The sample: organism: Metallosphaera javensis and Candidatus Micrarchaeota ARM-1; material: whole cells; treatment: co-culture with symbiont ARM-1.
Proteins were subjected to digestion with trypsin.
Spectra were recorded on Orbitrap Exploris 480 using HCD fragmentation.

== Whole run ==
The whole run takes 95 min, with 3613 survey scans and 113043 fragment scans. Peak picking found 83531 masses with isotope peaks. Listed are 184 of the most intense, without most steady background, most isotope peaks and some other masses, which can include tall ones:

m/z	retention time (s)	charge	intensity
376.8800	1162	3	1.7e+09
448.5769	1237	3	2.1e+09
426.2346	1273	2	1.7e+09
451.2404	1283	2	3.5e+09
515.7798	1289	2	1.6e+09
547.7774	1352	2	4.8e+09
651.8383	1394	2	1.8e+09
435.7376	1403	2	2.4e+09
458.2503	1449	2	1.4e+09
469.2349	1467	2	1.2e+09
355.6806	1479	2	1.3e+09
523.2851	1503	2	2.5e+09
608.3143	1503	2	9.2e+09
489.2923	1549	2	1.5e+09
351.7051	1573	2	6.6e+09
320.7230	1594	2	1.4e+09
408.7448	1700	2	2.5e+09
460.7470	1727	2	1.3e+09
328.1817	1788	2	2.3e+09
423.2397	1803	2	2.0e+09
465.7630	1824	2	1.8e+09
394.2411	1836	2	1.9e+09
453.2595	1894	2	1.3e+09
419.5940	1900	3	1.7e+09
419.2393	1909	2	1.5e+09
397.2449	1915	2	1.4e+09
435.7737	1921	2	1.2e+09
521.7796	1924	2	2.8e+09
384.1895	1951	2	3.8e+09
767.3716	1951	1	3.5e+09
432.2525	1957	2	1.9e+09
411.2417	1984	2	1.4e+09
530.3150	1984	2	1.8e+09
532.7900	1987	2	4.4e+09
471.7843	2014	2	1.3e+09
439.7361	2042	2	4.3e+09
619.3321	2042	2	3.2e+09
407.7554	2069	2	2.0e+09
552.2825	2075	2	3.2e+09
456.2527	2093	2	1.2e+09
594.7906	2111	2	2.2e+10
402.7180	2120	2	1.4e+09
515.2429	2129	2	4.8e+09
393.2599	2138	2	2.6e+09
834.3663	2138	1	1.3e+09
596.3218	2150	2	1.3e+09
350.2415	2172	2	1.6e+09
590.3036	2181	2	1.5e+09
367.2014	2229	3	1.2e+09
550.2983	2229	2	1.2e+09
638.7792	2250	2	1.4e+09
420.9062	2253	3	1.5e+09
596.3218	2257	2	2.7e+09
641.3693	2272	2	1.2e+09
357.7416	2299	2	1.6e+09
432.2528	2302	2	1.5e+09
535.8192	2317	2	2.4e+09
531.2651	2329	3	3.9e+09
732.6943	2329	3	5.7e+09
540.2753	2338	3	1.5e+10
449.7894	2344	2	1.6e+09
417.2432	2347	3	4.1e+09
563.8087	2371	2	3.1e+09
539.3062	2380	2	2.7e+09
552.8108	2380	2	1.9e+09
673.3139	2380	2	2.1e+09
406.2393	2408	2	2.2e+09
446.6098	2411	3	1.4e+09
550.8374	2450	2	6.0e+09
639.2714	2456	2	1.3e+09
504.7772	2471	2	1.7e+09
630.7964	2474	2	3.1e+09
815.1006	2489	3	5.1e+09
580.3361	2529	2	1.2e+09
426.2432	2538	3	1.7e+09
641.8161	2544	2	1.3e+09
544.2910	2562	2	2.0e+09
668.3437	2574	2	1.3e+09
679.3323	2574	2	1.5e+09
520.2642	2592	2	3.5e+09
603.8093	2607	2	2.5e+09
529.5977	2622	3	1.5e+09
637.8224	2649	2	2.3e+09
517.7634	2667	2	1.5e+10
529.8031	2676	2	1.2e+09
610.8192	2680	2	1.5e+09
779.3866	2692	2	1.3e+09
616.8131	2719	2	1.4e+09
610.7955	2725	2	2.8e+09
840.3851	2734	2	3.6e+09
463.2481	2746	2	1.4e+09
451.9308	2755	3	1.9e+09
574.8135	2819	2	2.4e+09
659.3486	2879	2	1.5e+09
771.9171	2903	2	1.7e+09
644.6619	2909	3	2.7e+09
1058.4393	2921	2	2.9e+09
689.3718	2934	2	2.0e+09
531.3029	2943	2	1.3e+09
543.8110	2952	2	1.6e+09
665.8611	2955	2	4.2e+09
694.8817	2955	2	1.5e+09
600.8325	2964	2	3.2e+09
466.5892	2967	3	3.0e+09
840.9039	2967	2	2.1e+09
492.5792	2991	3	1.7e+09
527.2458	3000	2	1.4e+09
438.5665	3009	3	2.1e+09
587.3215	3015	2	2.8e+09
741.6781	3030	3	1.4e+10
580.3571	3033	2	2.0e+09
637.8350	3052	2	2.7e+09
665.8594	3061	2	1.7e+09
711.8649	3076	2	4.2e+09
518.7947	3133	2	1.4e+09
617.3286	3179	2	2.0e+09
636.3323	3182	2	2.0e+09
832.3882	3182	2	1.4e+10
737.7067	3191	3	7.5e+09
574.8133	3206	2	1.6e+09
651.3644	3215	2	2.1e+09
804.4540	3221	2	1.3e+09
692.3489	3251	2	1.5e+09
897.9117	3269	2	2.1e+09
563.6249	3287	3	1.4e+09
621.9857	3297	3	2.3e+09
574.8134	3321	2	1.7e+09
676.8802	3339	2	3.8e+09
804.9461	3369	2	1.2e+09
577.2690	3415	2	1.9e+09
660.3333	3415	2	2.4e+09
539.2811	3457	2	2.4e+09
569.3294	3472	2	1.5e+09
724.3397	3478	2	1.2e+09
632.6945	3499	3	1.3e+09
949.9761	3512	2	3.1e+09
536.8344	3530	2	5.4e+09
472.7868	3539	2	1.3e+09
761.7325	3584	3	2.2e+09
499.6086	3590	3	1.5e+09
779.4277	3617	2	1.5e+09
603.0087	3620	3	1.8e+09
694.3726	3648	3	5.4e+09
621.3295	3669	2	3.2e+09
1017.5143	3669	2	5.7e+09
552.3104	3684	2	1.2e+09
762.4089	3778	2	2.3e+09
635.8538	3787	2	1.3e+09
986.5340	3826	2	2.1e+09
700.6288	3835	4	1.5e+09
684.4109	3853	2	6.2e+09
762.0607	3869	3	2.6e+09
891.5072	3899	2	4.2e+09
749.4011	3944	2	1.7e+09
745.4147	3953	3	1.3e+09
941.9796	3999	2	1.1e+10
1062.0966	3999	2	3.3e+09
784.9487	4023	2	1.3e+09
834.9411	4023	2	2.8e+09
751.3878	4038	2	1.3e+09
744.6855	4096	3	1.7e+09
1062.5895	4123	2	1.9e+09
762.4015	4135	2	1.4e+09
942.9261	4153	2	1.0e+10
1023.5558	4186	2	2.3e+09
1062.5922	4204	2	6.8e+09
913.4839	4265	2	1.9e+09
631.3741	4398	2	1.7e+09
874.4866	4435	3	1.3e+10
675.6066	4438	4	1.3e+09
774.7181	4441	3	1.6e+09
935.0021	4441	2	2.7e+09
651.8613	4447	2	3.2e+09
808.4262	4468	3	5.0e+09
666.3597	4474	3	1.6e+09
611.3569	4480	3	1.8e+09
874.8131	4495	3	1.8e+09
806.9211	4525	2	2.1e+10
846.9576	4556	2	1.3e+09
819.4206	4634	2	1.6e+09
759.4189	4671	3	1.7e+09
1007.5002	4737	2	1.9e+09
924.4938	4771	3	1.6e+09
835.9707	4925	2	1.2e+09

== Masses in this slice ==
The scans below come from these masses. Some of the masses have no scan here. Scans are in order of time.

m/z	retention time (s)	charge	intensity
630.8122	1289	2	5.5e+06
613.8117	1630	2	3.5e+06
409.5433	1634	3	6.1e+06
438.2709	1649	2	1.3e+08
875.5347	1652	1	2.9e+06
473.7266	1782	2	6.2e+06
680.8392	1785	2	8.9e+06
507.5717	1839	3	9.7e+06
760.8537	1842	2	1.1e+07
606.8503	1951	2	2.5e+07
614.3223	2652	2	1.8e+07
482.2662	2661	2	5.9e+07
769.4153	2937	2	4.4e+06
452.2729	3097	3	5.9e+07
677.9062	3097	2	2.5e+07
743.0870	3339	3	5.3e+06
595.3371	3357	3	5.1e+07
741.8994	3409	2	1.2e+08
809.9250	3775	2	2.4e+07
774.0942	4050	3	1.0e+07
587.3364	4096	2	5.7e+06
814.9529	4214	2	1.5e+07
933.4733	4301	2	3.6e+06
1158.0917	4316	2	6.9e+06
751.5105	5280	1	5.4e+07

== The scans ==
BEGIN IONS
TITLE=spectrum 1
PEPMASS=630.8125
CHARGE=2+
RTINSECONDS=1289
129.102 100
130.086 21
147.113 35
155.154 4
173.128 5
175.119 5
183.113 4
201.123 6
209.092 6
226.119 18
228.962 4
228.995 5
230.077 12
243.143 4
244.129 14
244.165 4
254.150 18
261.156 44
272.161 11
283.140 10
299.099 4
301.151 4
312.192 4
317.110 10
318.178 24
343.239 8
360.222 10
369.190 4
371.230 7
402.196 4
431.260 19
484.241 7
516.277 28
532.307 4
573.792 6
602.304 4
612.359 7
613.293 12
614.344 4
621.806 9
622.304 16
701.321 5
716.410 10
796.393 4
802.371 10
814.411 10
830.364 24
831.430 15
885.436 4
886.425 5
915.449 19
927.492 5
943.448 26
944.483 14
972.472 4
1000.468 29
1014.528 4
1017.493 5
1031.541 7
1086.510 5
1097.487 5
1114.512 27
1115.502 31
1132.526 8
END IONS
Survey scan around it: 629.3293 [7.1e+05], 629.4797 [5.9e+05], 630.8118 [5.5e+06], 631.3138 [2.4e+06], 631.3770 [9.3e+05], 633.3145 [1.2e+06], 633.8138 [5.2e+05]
Peak annotations:
| m/z | ion |
|---|---|
| 147.113 | y1 +K |
| 261.156 | y2 +N |
| 318.178 | y3 +G |
| 431.260 | y4 +I |
| 716.410 | y6 +RE |
| 831.430 | y7 +D |
| 1031.541 | y9 +SL |
| 516.277 | y9^2 |
| 573.792 | y10^2 +D |
| 602.304 | y11^2 +G |
| 230.077 | b3 +GGD |
| 317.110 | b4 +S |
| 701.321 | b7 +LDR |
| 830.364 | b8 +E |
| 943.448 | b9 +I |
| 1000.468 | b10 +G |
| 1114.512 | b11 +N |
| 129.102 | y1-H2O |
| 130.086 | y1-NH3 |
| 243.143 | y2-H2O |
| 244.129 | y2-NH3 |
| 301.151 | y3-NH3 |
| 814.411 | y7-NH3 |
| 927.492 | y8-NH3 |
| 1014.528 | y9-NH3 |
| 299.099 | b4-H2O |
| 1097.487 | b11-NH3 |
| 802.371 | a8 |
| 915.449 | a9 |
| 972.472 | a10 |
| 1086.510 | a11 |
| 621.806 | parent-H2O^2 |
| 622.304 | parent-NH3^2 |
| 173.128 | internal-SL-CO |
| 183.113 | internal-SL-H2O |
| 201.123 | internal-SL |
Candidate: GGDSLDREIGNK (firm, 99%)

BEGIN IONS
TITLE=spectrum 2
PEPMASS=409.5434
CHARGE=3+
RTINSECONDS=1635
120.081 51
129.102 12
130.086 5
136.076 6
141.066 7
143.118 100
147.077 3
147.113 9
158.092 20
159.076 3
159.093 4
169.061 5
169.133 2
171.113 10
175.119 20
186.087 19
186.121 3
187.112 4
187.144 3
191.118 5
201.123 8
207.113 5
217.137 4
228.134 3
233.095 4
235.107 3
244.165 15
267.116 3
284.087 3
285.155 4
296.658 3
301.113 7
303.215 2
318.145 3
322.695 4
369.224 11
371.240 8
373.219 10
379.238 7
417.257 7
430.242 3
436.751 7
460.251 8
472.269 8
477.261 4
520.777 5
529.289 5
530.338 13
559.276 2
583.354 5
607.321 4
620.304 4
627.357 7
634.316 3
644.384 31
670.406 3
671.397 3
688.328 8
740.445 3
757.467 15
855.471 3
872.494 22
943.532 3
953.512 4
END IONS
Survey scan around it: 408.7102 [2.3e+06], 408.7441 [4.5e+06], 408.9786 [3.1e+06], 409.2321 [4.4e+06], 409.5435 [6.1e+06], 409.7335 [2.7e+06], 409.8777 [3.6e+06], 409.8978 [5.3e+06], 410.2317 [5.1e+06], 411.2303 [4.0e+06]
Peak annotations:
| m/z | ion |
|---|---|
| 175.119 | y1 +R |
| 373.219 | y3 +PT |
| 187.112 | y3^2 |
| 460.251 | y4 +S |
| 607.321 | y5 +F |
| 159.076 | b2 +TG |
| 620.304 | b6 |
| 158.092 | y1-NH3 |
| 141.066 | b2-H2O |
| 120.081 | immonium F |
Candidate: TGKDFAFSPTR (firm, 98%)

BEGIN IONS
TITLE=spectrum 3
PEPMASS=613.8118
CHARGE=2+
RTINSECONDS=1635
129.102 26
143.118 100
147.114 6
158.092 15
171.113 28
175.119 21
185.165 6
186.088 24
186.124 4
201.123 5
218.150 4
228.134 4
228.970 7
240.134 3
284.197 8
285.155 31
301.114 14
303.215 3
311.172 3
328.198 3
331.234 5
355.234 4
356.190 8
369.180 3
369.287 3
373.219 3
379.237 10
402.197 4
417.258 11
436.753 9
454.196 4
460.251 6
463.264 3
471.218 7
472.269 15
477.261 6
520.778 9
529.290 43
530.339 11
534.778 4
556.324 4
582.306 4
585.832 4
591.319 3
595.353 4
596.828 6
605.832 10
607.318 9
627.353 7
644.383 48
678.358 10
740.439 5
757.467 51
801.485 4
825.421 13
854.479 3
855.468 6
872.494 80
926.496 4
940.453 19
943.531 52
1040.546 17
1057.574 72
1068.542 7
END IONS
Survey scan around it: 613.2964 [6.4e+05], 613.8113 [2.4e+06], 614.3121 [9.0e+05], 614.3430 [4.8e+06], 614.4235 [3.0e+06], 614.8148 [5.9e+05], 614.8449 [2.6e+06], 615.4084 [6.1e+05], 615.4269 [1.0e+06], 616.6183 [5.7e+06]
The same neutral mass as scan 2, in a different charge state and at about the same time. Recurring here: scan 2's y1, y3, y4 and y5.
Peak annotations:
| m/z | ion |
|---|---|
| 175.119 | y1 +R |
| 373.219 | y3 +PT |
| 460.251 | y4 +S |
| 607.318 | y5 +F |
| 678.358 | y6 +A |
| 825.421 | y7 +F |
| 940.453 | y8 +D |
| 1068.542 | y9 +K |
| 534.778 | y9^2 |
| 402.197 | b4 |
| 158.092 | y1-NH3 |
| 356.190 | y3-NH3 |
Candidate: TGKDFAFSPTR (good, 90%)

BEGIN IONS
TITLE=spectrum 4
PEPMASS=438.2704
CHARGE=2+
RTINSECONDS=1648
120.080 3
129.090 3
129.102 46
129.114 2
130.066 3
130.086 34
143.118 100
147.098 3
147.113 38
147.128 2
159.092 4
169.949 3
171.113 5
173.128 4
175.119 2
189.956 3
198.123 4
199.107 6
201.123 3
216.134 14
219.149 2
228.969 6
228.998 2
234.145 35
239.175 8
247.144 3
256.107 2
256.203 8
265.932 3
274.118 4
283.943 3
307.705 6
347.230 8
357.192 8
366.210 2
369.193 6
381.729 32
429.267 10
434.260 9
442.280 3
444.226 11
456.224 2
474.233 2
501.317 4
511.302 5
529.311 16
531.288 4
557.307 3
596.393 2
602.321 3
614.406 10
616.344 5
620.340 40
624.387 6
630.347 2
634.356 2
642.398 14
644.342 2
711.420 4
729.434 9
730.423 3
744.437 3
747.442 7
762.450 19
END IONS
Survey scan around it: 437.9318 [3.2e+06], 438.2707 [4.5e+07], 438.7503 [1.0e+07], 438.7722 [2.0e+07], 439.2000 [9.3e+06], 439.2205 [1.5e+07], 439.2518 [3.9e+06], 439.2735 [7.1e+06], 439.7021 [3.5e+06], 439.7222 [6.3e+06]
Peak annotations:
| m/z | ion |
|---|---|
| 147.113 | y1 +K |
| 234.145 | y2 +S |
| 347.230 | y3 +L |
| 434.260 | y4 +S |
| 620.340 | y5 +W |
| 762.450 | y6 +K[Methyl] |
| 381.729 | y6^2 |
| 256.203 | b2 +IK[Methyl] |
| 442.280 | b3 +W |
| 529.311 | b4 +S |
| 642.398 | b5 +L |
| 729.434 | b6 +S |
| 129.102 | y1-H2O |
| 130.086 | y1-NH3 |
| 216.134 | y2-H2O |
| 744.437 | y6-H2O |
| 239.175 | b2-NH3 |
| 511.302 | b4-H2O |
| 624.387 | b5-H2O |
| 711.420 | b6-H2O |
| 501.317 | a4 |
| 614.406 | a5 |
| 429.267 | parent-H2O^2 |
| 173.128 | internal-SL-CO |
| 201.123 | internal-SL |
| 256.107 | internal-WS-H2O |
| 274.118 | internal-WS |
| 474.233 | internal-WSLS |
| 159.092 | immonium W |
Candidate: IK[Methyl]WSLSK (good, 90%)

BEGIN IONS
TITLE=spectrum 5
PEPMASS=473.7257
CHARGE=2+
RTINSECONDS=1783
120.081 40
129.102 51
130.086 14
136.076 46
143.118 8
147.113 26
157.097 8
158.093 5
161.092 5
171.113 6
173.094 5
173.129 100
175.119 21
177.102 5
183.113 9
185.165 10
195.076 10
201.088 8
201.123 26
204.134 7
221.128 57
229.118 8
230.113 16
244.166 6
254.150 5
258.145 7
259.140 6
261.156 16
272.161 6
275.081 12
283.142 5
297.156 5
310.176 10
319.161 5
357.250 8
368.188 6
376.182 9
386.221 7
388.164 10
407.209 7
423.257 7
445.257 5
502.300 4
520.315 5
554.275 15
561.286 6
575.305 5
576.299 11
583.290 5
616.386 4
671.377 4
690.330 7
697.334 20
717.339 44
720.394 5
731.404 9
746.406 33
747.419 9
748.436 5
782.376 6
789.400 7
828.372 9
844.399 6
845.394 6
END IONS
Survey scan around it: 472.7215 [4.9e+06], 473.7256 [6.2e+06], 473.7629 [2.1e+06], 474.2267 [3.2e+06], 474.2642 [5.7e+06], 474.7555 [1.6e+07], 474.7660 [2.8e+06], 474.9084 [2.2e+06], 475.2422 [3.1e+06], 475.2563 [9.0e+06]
Peak annotations:
| m/z | ion |
|---|---|
| 175.119 | y1 +R |
| 407.209 | y3 +MT |
| 554.275 | y4 +F |
| 717.339 | y5 +Y |
| 845.394 | y6 +Q |
| 230.113 | b2 +TQ |
| 158.093 | y1-NH3 |
| 259.140 | y2-NH3 |
| 828.372 | y6-NH3 |
| 120.081 | immonium F |
| 136.076 | immonium Y |
Candidate: TQYFMTR (firm, 98%)

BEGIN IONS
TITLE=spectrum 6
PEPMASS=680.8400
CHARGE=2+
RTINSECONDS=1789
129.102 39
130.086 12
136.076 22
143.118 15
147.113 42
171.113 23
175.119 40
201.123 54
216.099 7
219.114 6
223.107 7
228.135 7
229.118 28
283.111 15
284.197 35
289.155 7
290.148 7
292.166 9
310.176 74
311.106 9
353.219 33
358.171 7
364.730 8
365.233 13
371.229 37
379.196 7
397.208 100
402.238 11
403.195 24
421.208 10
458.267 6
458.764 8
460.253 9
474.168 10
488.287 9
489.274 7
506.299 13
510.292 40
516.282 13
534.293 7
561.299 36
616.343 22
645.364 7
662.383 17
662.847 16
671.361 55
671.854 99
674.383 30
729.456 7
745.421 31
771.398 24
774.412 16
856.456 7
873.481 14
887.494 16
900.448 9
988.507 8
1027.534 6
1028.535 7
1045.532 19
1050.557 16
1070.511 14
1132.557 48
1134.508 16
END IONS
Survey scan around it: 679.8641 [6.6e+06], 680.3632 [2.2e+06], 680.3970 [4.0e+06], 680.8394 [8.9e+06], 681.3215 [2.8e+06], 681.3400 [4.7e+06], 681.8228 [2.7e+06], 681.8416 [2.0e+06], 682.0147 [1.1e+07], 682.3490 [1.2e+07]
Peak annotations:
| m/z | ion |
|---|---|
| 175.119 | y1 +R |
| 290.148 | y2 +D |
| 460.253 | y4 +AV |
| 561.299 | y5 +T |
| 674.383 | y6 +I |
| 745.421 | y7 +A |
| 873.481 | y8 +Q |
| 988.507 | y9 +D |
| 1045.532 | y10 +G |
| 1132.557 | y11 +S |
| 229.118 | b2 +VE |
| 856.456 | y8-NH3 |
| 201.123 | a2 |
Candidate: VESGDQAITAVDR (firm, 99%)

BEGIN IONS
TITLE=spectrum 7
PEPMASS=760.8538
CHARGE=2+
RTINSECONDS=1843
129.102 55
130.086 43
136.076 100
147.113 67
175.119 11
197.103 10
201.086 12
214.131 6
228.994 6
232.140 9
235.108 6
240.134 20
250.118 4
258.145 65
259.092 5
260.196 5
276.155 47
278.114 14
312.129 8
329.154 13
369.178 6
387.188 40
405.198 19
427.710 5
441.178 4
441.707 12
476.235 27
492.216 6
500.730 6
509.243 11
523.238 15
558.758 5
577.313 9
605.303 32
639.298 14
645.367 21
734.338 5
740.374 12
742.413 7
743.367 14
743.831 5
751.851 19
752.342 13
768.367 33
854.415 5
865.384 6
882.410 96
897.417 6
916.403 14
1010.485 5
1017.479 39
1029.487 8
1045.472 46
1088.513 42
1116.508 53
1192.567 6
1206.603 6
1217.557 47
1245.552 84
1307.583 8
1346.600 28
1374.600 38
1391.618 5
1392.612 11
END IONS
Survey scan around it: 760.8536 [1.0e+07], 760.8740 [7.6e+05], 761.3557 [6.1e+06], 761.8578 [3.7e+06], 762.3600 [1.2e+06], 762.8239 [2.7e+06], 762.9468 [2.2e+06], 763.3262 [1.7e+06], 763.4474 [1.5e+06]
Peak annotations:
| m/z | ion |
|---|---|
| 147.113 | y1 +K |
| 276.155 | y2 +E |
| 405.198 | y3 +E |
| 476.235 | y4 +A |
| 639.298 | y5 +Y |
| 916.403 | y7 +YN |
| 1029.487 | y8 +L |
| 1307.583 | y10 +DY |
| 214.131 | b2 +GR |
| 329.154 | b3 +D |
| 492.216 | b4 +Y |
| 605.303 | b5 +L |
| 768.367 | b6 +Y |
| 882.410 | b7 +N |
| 441.707 | b7^2 |
| 1045.472 | b8 +Y |
| 523.238 | b8^2 |
| 1116.508 | b9 +A |
| 558.758 | b9^2 |
| 1245.552 | b10 +E |
| 1374.600 | b11 +E |
| 129.102 | y1-H2O |
| 130.086 | y1-NH3 |
| 258.145 | y2-H2O |
| 387.188 | y3-H2O |
| 197.103 | b2-NH3 |
| 312.129 | b3-NH3 |
| 865.384 | b7-NH3 |
| 740.374 | a6 |
| 854.415 | a7 |
| 1017.479 | a8 |
| 1088.513 | a9 |
| 1217.557 | a10 |
| 1346.600 | a11 |
| 751.851 | parent-H2O^2 |
| 752.342 | parent-NH3^2 |
| 201.086 | internal-AE |
| 235.108 | internal-YA |
| 250.118 | internal-YN-CO |
| 259.092 | internal-EE |
| 278.114 | internal-YN |
| 441.178 | internal-YNY |
| 136.076 | immonium Y |
Candidate: GRDYLYNYAEEK (firm, 99%)

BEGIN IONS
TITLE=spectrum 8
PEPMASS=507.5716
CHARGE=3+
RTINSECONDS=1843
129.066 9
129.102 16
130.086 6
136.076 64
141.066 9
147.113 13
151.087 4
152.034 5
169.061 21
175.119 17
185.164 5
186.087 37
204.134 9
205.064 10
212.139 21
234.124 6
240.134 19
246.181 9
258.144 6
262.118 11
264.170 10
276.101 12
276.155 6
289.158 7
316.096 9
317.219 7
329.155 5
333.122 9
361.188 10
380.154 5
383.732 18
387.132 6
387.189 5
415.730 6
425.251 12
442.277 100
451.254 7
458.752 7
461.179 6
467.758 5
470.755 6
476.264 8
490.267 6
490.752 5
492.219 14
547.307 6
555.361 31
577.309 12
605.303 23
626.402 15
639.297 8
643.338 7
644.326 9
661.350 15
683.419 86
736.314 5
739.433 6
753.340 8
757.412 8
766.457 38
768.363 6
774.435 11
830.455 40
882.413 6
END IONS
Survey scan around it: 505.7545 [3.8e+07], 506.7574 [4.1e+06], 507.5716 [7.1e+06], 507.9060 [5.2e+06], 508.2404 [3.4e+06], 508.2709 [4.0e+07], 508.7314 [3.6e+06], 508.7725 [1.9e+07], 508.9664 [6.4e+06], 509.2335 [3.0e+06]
Same neutral mass as scan 7, at another charge and at about the same time. Recurring here: scan 7's b3, b4, b5, b6, b7, y1, y2 and y5.
Peak annotations:
| m/z | ion |
|---|---|
| 147.113 | y1 +K |
| 276.155 | y2 +E |
| 639.297 | y5 +YAE |
| 753.340 | y6 +N |
| 329.155 | b3 +GRD |
| 492.219 | b4 +Y |
| 605.303 | b5 +L |
| 768.363 | b6 +Y |
| 882.413 | b7 +N |
| 129.102 | y1-H2O |
| 130.086 | y1-NH3 |
| 258.144 | y2-H2O |
| 387.189 | y3-H2O |
| 736.314 | y6-NH3 |
| 577.309 | a5 |
| 136.076 | immonium Y |
Candidate: GRDYLYNYAEEK (firm, 99%)

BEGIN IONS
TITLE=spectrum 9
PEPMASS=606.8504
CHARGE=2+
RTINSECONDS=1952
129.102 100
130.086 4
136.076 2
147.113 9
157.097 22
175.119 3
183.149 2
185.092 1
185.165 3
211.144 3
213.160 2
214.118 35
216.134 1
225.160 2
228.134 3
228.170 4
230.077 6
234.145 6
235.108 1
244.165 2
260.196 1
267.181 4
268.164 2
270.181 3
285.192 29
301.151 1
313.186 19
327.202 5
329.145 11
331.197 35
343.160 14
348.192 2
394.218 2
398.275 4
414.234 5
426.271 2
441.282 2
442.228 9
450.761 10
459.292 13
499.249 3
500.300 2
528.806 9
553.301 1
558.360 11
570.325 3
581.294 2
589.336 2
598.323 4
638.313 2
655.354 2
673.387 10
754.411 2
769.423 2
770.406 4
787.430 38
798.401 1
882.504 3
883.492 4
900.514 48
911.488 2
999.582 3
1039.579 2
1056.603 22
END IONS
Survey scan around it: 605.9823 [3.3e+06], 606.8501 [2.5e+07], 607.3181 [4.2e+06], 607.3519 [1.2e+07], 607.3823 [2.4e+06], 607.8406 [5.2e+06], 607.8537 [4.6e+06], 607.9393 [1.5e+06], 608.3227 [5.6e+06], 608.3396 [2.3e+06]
Peak annotations:
| m/z | ion |
|---|---|
| 147.113 | y1 +K |
| 234.145 | y2 +S |
| 331.197 | y3 +P |
| 459.292 | y4 +K |
| 558.360 | y5 +V |
| 673.387 | y6 +D |
| 787.430 | y7 +N |
| 394.218 | y7^2 |
| 900.514 | y8 +I |
| 450.761 | y8^2 |
| 999.582 | y9 +V |
| 1056.603 | y10 +G |
| 528.806 | y10^2 |
| 157.097 | b2 +GV |
| 214.118 | b3 +G |
| 313.186 | b4 +V |
| 426.271 | b5 +I |
| 754.411 | b8 +NDV |
| 882.504 | b9 +K |
| 130.086 | y1-NH3 |
| 216.134 | y2-H2O |
| 441.282 | y4-H2O |
| 769.423 | y7-H2O |
| 770.406 | y7-NH3 |
| 883.492 | y8-NH3 |
| 1039.579 | y10-NH3 |
| 638.313 | b7-NH3 |
| 129.102 | a2 |
| 285.192 | a4 |
| 398.275 | a5 |
| 185.092 | internal-PS |
| 185.165 | internal-VI-CO |
| 213.160 | internal-VI |
| 228.134 | internal-IN |
| 228.170 | internal-VK |
| 230.077 | internal-ND |
| 270.181 | internal-GVI |
| 327.202 | internal-VIN |
| 329.145 | internal-NDV |
| 343.160 | internal-IND |
| 442.228 | internal-VIND |
Candidate: GVGVINDVKPSK (firm, 99%)

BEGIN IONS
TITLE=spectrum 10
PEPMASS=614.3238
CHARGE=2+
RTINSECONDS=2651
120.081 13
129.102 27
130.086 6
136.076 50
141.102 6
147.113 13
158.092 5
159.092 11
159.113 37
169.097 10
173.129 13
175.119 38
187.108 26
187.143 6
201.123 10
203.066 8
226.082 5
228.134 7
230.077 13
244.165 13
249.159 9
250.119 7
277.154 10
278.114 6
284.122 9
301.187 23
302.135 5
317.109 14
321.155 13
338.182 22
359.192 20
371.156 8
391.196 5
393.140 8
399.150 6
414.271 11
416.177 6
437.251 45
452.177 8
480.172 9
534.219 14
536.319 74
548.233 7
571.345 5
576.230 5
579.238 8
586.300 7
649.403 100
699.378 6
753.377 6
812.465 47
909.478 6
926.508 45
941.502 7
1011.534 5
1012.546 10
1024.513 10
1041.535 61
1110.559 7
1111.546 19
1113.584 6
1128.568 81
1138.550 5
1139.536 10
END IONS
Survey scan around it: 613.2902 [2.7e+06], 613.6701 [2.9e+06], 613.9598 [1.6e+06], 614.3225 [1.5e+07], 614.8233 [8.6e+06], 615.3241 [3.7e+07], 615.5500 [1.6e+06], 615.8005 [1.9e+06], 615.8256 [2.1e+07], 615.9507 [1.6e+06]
Peak annotations:
| m/z | ion |
|---|---|
| 175.119 | y1 +R |
| 338.182 | y2 +Y |
| 437.251 | y3 +V |
| 536.319 | y4 +V |
| 649.403 | y5 +L |
| 812.465 | y6 +Y |
| 926.508 | y7 +N |
| 1041.535 | y8 +D |
| 1128.568 | y9 +S |
| 187.108 | b2 +VS |
| 302.135 | b3 +D |
| 416.177 | b4 +N |
| 579.238 | b5 +Y |
| 158.092 | y1-NH3 |
| 321.155 | y2-NH3 |
| 909.478 | y7-NH3 |
| 1024.513 | y8-NH3 |
| 1110.559 | y9-H2O |
| 1111.546 | y9-NH3 |
| 169.097 | b2-H2O |
| 284.122 | b3-H2O |
| 399.150 | b4-NH3 |
| 159.113 | a2 |
| 203.066 | internal-SD |
| 230.077 | internal-DN |
| 249.159 | internal-YL-CO |
| 250.119 | internal-NY-CO |
| 277.154 | internal-YL |
| 278.114 | internal-NY |
| 317.109 | internal-SDN |
| 391.196 | internal-NYL |
| 393.140 | internal-DNY |
| 480.172 | internal-SDNY |
| 136.076 | immonium Y |
Candidate: VSDNYLVVYR (firm, 99%)

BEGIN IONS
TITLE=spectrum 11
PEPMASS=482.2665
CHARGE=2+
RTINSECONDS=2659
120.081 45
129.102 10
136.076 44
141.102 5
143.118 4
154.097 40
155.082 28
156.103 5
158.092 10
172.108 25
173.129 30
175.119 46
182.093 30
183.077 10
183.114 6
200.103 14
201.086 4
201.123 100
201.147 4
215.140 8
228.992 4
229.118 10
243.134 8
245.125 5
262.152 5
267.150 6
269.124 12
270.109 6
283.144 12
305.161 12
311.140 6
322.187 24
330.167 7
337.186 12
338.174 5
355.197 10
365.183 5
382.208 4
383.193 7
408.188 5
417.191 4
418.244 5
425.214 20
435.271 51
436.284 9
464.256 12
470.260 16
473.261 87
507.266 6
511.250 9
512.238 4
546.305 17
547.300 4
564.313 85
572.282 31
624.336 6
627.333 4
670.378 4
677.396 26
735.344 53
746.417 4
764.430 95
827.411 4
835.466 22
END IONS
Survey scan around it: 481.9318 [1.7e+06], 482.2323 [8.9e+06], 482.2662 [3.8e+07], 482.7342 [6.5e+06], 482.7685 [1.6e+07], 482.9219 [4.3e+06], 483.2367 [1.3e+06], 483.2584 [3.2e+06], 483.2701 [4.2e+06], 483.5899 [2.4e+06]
Peak annotations:
| m/z | ion |
|---|---|
| 175.119 | y1 +R |
| 322.187 | y2 +F |
| 435.271 | y3 +L |
| 564.313 | y4 +E |
| 677.396 | y5 +L |
| 764.430 | y6 +S |
| 835.466 | y7 +A |
| 200.103 | b2 +QA |
| 158.092 | y1-NH3 |
| 305.161 | y2-NH3 |
| 546.305 | y4-H2O |
| 746.417 | y6-H2O |
| 182.093 | b2-H2O |
| 183.077 | b2-NH3 |
| 269.124 | b3-H2O |
| 270.109 | b3-NH3 |
| 382.208 | b4-H2O |
| 383.193 | b4-NH3 |
| 511.250 | b5-H2O |
| 512.238 | b5-NH3 |
| 624.336 | b6-H2O |
| 172.108 | a2 |
| 473.261 | parent-H2O^2 |
| 173.129 | internal-SL-CO |
| 183.114 | internal-SL-H2O |
| 201.123 | internal-SL |
| 215.140 | internal-LE-CO |
| 243.134 | internal-LE |
| 330.167 | internal-SLE |
| 120.081 | immonium F |
Candidate: QASLELFR (firm, 99%)

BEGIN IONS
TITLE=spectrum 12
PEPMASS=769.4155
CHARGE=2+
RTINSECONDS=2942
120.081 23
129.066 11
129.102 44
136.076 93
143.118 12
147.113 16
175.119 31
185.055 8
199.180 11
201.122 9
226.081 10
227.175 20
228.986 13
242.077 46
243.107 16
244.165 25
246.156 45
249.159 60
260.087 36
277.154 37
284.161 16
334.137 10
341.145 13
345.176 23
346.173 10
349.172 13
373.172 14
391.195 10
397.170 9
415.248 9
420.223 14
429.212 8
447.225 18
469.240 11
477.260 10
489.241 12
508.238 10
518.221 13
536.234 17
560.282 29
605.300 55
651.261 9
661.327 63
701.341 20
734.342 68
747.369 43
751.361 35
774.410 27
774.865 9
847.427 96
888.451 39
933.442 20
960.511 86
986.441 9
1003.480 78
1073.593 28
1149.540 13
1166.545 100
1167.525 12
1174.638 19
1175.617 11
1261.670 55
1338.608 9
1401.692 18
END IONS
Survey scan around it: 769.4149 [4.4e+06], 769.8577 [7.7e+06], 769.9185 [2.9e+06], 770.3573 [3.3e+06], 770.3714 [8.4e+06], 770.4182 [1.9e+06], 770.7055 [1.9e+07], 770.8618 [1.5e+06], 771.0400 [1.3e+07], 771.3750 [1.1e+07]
Peak annotations:
| m/z | ion |
|---|---|
| 175.119 | y1 +R |
| 246.156 | y2 +A |
| 420.223 | y4 +SS |
| 605.300 | y6 +GQ |
| 734.342 | y7 +E |
| 847.427 | y8 +L |
| 960.511 | y9 +L |
| 1073.593 | y10 +L |
| 1174.638 | y11 +T |
| 1261.670 | y12 +S |
| 277.154 | b2 +IY |
| 346.173 | b3-H2O |
| 447.225 | b4-H2O |
| 249.159 | a2 |
| 199.180 | internal-LL-CO |
| 227.175 | internal-LL |
| 136.076 | immonium Y |
Candidate: IYSTLLLEGQSSAR (firm, 99%)

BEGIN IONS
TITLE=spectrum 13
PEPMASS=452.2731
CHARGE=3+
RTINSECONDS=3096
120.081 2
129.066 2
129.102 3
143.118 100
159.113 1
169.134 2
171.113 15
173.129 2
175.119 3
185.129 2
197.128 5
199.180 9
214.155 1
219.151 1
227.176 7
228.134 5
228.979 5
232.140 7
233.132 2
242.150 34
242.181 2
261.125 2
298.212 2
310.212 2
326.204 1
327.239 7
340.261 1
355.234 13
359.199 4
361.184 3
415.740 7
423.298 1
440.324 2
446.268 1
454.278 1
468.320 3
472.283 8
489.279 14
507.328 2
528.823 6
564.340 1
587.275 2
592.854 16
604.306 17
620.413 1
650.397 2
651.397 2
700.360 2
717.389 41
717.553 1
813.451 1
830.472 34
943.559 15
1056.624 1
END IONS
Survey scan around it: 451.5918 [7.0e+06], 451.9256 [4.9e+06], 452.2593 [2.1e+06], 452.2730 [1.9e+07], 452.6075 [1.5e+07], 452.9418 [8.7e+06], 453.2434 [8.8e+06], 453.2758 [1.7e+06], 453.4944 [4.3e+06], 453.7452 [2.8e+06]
Peak annotations: nothing assigned
Candidate: none found

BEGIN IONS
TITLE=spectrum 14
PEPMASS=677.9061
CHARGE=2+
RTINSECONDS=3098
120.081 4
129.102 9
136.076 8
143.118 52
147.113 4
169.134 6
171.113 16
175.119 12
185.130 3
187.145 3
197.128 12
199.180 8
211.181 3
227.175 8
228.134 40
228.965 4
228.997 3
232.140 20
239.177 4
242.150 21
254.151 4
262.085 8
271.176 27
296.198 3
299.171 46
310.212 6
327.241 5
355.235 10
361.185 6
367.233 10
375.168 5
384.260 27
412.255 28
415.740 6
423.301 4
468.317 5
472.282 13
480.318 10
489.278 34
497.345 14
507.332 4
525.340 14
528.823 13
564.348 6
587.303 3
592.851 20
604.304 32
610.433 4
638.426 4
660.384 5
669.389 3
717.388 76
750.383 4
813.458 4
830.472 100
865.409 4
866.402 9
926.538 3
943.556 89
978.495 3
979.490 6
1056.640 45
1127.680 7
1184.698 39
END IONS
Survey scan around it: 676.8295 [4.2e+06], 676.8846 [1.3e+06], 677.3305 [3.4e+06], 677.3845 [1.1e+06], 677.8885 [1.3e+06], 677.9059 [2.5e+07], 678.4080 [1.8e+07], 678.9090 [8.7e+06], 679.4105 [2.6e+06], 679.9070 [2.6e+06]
Peak annotations: nothing assigned
Candidate: none found

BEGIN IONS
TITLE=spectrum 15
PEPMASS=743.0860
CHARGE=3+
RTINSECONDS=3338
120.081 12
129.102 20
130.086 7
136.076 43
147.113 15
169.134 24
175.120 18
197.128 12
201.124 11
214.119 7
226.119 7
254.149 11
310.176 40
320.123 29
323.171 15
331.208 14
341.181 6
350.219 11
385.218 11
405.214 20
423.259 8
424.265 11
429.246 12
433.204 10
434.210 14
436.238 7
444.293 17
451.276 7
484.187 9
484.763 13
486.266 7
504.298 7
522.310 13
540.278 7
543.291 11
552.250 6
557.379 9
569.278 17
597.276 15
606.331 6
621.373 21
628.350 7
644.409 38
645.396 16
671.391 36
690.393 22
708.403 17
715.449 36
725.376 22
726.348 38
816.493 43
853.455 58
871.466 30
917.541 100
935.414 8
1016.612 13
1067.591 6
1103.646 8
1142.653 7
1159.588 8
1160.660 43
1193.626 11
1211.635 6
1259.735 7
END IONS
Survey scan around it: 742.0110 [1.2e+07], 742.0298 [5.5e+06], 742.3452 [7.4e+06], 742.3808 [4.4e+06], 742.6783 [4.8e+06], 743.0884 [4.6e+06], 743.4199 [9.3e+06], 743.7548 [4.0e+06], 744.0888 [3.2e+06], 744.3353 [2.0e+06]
Peak annotations:
| m/z | ion |
|---|---|
| 175.120 | y1 +R |
| 331.208 | y3 +GV |
| 1016.612 | y10 |
| 1103.646 | y11 +S |
| 1160.660 | y12 +G |
| 1259.735 | y13 +V |
| 350.219 | b3 +VIH |
| 522.310 | b5 +TA |
| 621.373 | b6 +V |
| 708.403 | b7 +S |
| 871.466 | b8 +Y |
| 436.238 | b8^2 |
| 484.763 | b9^2 +P |
| 1067.591 | b10 +V |
| 1211.635 | b12 +GS |
| 606.331 | b12^2 |
| 1142.653 | y12-H2O |
| 504.298 | b5-H2O |
| 690.393 | b7-H2O |
| 853.455 | b8-H2O |
| 1193.626 | b12-H2O |
| 254.149 | internal-PVG |
| 341.181 | internal-PVGS |
| 136.076 | immonium Y |
Candidate: VIHTAVSYPVGSITTASIVGVR (firm, 98%)

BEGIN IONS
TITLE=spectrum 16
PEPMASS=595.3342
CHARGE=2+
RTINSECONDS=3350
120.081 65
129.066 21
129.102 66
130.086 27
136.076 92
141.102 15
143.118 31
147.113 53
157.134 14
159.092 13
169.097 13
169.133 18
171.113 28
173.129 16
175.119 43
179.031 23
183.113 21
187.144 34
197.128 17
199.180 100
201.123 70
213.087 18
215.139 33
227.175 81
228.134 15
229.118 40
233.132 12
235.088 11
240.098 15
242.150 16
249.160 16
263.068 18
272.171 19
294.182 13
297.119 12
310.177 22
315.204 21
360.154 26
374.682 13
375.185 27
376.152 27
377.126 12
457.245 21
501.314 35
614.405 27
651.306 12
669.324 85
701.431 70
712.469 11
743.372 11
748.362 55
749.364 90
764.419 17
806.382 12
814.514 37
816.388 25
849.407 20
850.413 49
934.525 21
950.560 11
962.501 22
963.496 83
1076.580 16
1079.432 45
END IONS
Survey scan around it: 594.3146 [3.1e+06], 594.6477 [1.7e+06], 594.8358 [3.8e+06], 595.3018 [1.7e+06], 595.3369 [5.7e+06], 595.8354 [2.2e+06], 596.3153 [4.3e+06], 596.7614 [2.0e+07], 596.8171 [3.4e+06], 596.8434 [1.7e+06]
Peak annotations:
| m/z | ion |
|---|---|
| 175.119 | y1 +R |
| 501.314 | y5 |
| 614.405 | y6 +L |
| 701.431 | y7 +S |
| 814.514 | y8 +L |
| 1076.580 | y10 +DM[Oxidation] |
| 229.118 | b2 +LD |
| 376.152 | b3 +M[Oxidation] |
| 201.123 | a2 |
Candidate: LDM[Oxidation]LSLGGIVR (firm, 99%)

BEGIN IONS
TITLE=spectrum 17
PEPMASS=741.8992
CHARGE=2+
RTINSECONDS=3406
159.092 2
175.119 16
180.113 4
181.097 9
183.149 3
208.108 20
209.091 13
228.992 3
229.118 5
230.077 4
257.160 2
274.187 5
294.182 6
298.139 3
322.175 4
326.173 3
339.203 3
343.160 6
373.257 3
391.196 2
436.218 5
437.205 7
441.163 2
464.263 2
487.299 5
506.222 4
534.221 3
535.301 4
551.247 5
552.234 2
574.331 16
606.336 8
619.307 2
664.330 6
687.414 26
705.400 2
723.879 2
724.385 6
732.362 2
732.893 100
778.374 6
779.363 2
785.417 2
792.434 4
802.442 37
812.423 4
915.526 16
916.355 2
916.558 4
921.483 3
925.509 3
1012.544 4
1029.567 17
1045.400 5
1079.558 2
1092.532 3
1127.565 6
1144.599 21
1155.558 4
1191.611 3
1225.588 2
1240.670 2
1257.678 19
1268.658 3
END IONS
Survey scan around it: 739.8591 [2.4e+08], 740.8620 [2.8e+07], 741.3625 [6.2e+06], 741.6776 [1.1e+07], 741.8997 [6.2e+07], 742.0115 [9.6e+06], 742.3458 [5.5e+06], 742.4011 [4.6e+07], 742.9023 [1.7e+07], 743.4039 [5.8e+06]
Peak annotations:
| m/z | ion |
|---|---|
| 175.119 | y1 +R |
| 274.187 | y2 +V |
| 373.257 | y3 +V |
| 487.299 | y4 +N |
| 574.331 | y5 +S |
| 687.414 | y6 +L |
| 802.442 | y7 +D |
| 915.526 | y8 +L |
| 1029.567 | y9 +N |
| 1144.599 | y10 +D |
| 1257.678 | y11 +I |
| 339.203 | b3 +QPI |
| 257.160 | y2-NH3 |
| 785.417 | y7-NH3 |
| 1012.544 | y9-NH3 |
| 1127.565 | y10-NH3 |
| 208.108 | b2-H2O |
| 209.091 | b2-NH3 |
| 322.175 | b3-NH3 |
| 436.218 | b4-H2O |
| 437.205 | b4-NH3 |
| 551.247 | b5-NH3 |
| 664.330 | b6-NH3 |
| 778.374 | b7-H2O |
| 779.363 | b7-NH3 |
| 1092.532 | b10-H2O |
| 1191.611 | b11-H2O |
| 732.893 | parent-H2O^2 |
| 229.118 | internal-ID |
| 230.077 | internal-DN |
| 326.173 | internal-PID |
| 343.160 | internal-IDN |
Candidate: QPIDNLDLSNVVR (firm, 99%)

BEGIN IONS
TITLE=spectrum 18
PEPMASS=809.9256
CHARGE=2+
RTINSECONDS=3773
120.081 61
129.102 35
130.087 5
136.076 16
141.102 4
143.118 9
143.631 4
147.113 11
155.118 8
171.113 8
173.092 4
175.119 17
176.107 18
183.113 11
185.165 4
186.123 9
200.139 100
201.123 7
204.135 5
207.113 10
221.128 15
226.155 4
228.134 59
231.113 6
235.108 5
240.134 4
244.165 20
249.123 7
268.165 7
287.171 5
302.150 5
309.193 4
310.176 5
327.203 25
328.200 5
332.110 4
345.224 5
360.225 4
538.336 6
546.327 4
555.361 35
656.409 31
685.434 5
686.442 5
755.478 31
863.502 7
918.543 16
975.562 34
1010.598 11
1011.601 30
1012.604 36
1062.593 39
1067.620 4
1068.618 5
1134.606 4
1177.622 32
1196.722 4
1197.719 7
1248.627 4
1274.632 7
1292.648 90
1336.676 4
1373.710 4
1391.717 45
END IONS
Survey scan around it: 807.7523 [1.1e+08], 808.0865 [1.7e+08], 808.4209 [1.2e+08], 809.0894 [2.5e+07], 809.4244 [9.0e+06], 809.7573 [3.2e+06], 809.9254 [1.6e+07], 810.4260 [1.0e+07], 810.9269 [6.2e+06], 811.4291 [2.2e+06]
Peak annotations:
| m/z | ion |
|---|---|
| 175.119 | y1 +R |
| 345.224 | y3 +GL |
| 555.361 | y5 +PL |
| 656.409 | y6 +T |
| 755.478 | y7 +V |
| 918.543 | y8 +Y |
| 975.562 | y9 +G |
| 1062.593 | y10 +S |
| 1177.622 | y11 +D |
| 1292.648 | y12 +D |
| 1391.717 | y13 +V |
| 228.134 | b2 +NL |
| 327.203 | b3 +V |
| 1274.632 | b12 |
| 328.200 | y3-NH3 |
| 538.336 | y5-NH3 |
| 1373.710 | y13-H2O |
| 309.193 | b3-H2O |
| 310.176 | b3-NH3 |
| 200.139 | a2 |
| 143.118 | internal-LG-CO |
| 171.113 | internal-LG |
| 183.113 | internal-VT-H2O |
| 201.123 | internal-VT |
| 268.165 | internal-PLG |
| 136.076 | immonium Y |
Candidate: NLVDDSGYVTPLGLR (firm, 99%)

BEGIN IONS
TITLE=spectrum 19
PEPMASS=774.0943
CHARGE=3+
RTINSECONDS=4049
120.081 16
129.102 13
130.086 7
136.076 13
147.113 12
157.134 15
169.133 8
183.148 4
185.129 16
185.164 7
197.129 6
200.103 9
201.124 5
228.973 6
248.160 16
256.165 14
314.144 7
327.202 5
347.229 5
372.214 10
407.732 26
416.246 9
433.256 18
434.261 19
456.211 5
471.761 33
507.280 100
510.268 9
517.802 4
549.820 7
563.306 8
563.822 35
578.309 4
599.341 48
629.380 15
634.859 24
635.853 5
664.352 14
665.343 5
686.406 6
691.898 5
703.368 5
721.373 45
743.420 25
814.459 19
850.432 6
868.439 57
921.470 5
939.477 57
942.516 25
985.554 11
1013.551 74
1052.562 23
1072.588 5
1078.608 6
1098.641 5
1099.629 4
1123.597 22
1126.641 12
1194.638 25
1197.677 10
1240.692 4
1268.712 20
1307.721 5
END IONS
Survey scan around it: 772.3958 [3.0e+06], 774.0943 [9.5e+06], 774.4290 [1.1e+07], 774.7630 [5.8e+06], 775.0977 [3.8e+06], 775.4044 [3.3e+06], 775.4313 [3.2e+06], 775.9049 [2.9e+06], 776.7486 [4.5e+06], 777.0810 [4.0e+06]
Peak annotations:
| m/z | ion |
|---|---|
| 147.113 | y1 +K |
| 248.160 | y2 +T |
| 347.229 | y3 +V |
| 434.261 | y4 +S |
| 563.306 | y5 +E |
| 664.352 | y6 +T |
| 721.373 | y7 +G |
| 868.439 | y8 +F |
| 939.477 | y9 +A |
| 1052.562 | y10 +L |
| 1123.597 | y11 +A |
| 1194.638 | y12 +A |
| 1307.721 | y13 +I |
| 433.256 | b3 +R[Methyl]VY |
| 629.380 | b5 +PV |
| 743.420 | b7 +GG |
| 372.214 | b7^2 |
| 814.459 | b8 +A |
| 407.732 | b8^2 |
| 942.516 | b9 +Q |
| 471.761 | b9^2 |
| 1013.551 | b10 +A |
| 507.280 | b10^2 |
| 1126.641 | b11 +I |
| 563.822 | b11^2 |
| 1197.677 | b12 +A |
| 599.341 | b12^2 |
| 1268.712 | b13 +A |
| 634.859 | b13^2 |
| 129.102 | y1-H2O |
| 130.086 | y1-NH3 |
| 416.246 | y4-H2O |
| 703.368 | y7-H2O |
| 850.432 | y8-H2O |
| 921.470 | y9-H2O |
| 985.554 | a10 |
| 1098.641 | a11 |
| 157.134 | internal-AI-CO |
| 169.133 | internal-PV-CO |
| 185.129 | internal-AI |
| 197.129 | internal-PV |
| 200.103 | internal-AQ |
| 201.124 | internal-VT |
| 256.165 | internal-AIA |
| 314.144 | internal-GGAQ |
| 327.202 | internal-AIAA |
| 510.268 | internal-PVGGAQ |
| 120.081 | immonium F |
| 136.076 | immonium Y |
Candidate: R[Methyl]VYPVGGAQAIAALAFGTESVTK (good, 85%)

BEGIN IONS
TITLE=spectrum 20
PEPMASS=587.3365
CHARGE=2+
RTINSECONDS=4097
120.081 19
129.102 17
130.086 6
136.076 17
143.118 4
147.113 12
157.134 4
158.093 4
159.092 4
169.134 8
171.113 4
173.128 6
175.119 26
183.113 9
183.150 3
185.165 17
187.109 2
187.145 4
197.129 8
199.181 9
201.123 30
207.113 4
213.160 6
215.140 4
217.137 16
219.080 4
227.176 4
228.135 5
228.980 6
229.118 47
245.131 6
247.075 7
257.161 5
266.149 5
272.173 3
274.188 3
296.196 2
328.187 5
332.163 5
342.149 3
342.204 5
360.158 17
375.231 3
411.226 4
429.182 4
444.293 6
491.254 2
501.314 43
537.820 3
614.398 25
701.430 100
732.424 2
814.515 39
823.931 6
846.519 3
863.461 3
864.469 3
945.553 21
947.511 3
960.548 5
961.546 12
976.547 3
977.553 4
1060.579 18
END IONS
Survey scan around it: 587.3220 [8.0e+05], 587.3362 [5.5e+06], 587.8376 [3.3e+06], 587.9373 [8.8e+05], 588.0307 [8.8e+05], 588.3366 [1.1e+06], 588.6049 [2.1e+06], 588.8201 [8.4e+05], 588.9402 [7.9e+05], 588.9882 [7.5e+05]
Against scan 16, this peptide measures about 16.00 Da lighter. Recurring here: scan 16's b2, y1, y5, y6, y7 and y8. Shifted by that mass: that scan's b3 to 360.158, y10 to 1060.579.
Peak annotations:
| m/z | ion |
|---|---|
| 175.119 | y1 +R |
| 274.188 | y2 +V |
| 444.293 | y4 +GI |
| 501.314 | y5 +G |
| 614.398 | y6 +L |
| 701.430 | y7 +S |
| 814.515 | y8 +L |
| 945.553 | y9 +M |
| 1060.579 | y10 +D |
| 229.118 | b2 +LD |
| 360.158 | b3 +M |
| 158.093 | y1-NH3 |
| 257.161 | y2-NH3 |
| 342.149 | b3-H2O |
| 201.123 | a2 |
| 332.163 | a3 |
| 143.118 | internal-LG-CO |
| 171.113 | internal-LG |
| 185.165 | internal-IV-CO |
| 213.160 | internal-IV |
| 217.137 | internal-ML-CO |
| 219.080 | internal-DM-CO |
| 228.135 | internal-LGG |
| 245.131 | internal-ML |
| 247.075 | internal-DM |
Candidate: LDMLSLGGIVR (firm, 99%)

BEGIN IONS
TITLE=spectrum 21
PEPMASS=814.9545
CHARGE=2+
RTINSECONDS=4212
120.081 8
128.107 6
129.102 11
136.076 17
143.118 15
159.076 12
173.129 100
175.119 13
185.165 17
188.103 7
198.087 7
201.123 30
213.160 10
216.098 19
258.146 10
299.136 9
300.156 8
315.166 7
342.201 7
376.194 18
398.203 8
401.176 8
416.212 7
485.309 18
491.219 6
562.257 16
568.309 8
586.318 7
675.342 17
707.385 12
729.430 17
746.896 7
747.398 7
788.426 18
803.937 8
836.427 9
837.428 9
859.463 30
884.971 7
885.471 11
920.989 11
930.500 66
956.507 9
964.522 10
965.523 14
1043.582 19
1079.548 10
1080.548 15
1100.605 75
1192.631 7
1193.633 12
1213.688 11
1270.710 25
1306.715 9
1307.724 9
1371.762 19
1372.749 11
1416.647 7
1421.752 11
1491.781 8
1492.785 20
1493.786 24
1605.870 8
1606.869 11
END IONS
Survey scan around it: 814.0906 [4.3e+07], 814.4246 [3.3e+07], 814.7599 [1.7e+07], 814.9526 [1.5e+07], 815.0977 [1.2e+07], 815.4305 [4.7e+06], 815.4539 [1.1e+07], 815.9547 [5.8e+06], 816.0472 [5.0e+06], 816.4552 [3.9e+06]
Peak annotations:
| m/z | ion |
|---|---|
| 175.119 | y1 +R |
| 376.194 | y3 +SN |
| 491.219 | y4 +D |
| 562.257 | y5 +A |
| 675.342 | y6 +I |
| 788.426 | y7 +L |
| 859.463 | y8 +A |
| 930.500 | y9 +A |
| 1043.582 | y10 +I |
| 1100.605 | y11 +G |
| 1213.688 | y12 +L |
| 1270.710 | y13 +G |
| 1371.762 | y14 +T |
| 159.076 | b2 +SA |
| 258.146 | b3 +V |
| 416.212 | b5 +TG |
| 586.318 | b7 +LG |
| 398.203 | b5-H2O |
| 568.309 | b7-H2O |
| 300.156 | internal-IAD |
Candidate: SAVTGLGIAALIADSNR (firm, 99%)

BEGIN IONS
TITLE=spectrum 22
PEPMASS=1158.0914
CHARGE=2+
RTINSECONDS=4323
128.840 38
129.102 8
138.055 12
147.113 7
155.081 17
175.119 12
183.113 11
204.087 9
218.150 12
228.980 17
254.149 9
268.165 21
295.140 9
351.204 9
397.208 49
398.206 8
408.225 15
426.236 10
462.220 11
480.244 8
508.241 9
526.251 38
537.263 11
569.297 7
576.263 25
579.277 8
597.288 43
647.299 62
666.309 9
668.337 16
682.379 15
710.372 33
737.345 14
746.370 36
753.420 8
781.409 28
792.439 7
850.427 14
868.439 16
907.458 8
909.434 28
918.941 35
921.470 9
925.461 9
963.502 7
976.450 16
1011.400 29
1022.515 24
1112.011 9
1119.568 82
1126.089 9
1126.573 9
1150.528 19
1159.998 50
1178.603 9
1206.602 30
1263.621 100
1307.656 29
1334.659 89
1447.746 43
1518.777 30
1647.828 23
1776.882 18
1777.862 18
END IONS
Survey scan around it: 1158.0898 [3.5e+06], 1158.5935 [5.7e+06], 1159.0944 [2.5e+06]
Peak annotations:
| m/z | ion |
|---|---|
| 147.113 | y1 +K |
| 218.150 | y2 +A |
| 462.220 | y4 +DE |
| 576.263 | y5 +N |
| 647.299 | y6 +A |
| 746.370 | y7 +V |
| 909.434 | y8 +Y |
| 1022.515 | y9 +L |
| 1119.568 | y10 +P |
| 1206.602 | y11 +S |
| 1263.621 | y12 +G |
| 1334.659 | y13 +A |
| 1447.746 | y14 +L |
| 1518.777 | y15 +A |
| 1647.828 | y16 +E |
| 1776.882 | y17 +E |
| 426.236 | b5 |
| 868.439 | b9 |
| 129.102 | y1-H2O |
| 183.113 | b2-H2O |
| 254.149 | b3-H2O |
| 351.204 | b4-H2O |
| 408.225 | b5-H2O |
| 850.427 | b9-H2O |
| 1178.603 | b13-H2O |
| 155.081 | internal-PG |
| 268.165 | internal-PGL |
| 397.208 | internal-PGLE |
| 526.251 | internal-PGLEE |
| 597.288 | internal-PGLEEA |
Candidate: ISAPGLEEALAGSPLYVANDEAK (firm, 99%)

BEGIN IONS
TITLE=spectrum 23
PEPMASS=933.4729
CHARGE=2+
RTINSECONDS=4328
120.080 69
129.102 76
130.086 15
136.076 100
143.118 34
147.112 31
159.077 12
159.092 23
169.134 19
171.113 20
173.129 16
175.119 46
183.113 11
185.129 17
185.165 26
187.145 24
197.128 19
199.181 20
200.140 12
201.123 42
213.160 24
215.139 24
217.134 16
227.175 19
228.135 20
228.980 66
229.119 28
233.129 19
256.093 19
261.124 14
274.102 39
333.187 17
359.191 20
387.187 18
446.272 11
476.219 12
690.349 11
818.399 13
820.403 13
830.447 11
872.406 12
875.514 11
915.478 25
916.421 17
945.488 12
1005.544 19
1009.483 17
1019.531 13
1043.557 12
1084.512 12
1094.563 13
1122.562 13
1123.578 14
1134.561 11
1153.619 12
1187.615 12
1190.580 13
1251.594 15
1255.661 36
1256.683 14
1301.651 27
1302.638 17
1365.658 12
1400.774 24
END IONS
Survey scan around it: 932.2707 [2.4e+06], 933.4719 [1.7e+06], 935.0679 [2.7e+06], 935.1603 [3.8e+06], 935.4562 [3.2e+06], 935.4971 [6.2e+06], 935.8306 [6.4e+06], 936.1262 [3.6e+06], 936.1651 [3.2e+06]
Peak annotations:
| m/z | ion |
|---|---|
| 175.119 | y1 +R |
| 333.187 | y3 +SA |
| 446.272 | y4 +I |
| 1009.483 | y9 |
| 1122.562 | y10 +L |
| 1251.594 | y11 +E |
| 1365.658 | y12 +N |
| 159.077 | b2 +AS |
| 274.102 | b3 +D |
| 387.187 | b4 +I |
| 1187.615 | y11-CH4SO |
| 1301.651 | y12-CH4SO |
| 256.093 | b3-H2O |
| 359.191 | a4 |
Candidate: ASDIINELDM[Oxidation]MGIISAR picked at isotope +1 (tentative, 45%); alternatively ASDIINELDMM[Oxidation]GIISAR picked at isotope +1 (tentative, 45%)

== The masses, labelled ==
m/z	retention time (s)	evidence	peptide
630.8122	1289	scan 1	GGDSLDREIGNK
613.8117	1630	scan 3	TGKDFAFSPTR
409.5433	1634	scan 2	TGKDFAFSPTR
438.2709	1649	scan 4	IK[Methyl]WSLSK
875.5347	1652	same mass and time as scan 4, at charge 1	IK[Methyl]WSLSK
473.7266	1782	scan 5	TQYFMTR
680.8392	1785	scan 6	VESGDQAITAVDR
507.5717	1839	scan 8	GRDYLYNYAEEK
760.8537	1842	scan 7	GRDYLYNYAEEK
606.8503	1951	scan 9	GVGVINDVKPSK
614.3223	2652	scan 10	VSDNYLVVYR
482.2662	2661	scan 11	QASLELFR
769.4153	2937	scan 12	IYSTLLLEGQSSAR
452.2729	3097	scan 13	no label
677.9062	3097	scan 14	no label
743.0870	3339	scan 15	VIHTAVSYPVGSITTASIVGVR
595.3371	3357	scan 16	LDM[Oxidation]LSLGGIVR
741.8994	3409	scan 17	QPIDNLDLSNVVR
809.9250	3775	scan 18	NLVDDSGYVTPLGLR
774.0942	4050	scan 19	R[Methyl]VYPVGGAQAIAALAFGTESVTK
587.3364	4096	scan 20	LDMLSLGGIVR
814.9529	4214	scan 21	SAVTGLGIAALIADSNR
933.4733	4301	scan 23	ASDIINELDM[Oxidation]MGIISAR picked at isotope +1 (site uncertain)
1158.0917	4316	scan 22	ISAPGLEEALAGSPLYVANDEAK
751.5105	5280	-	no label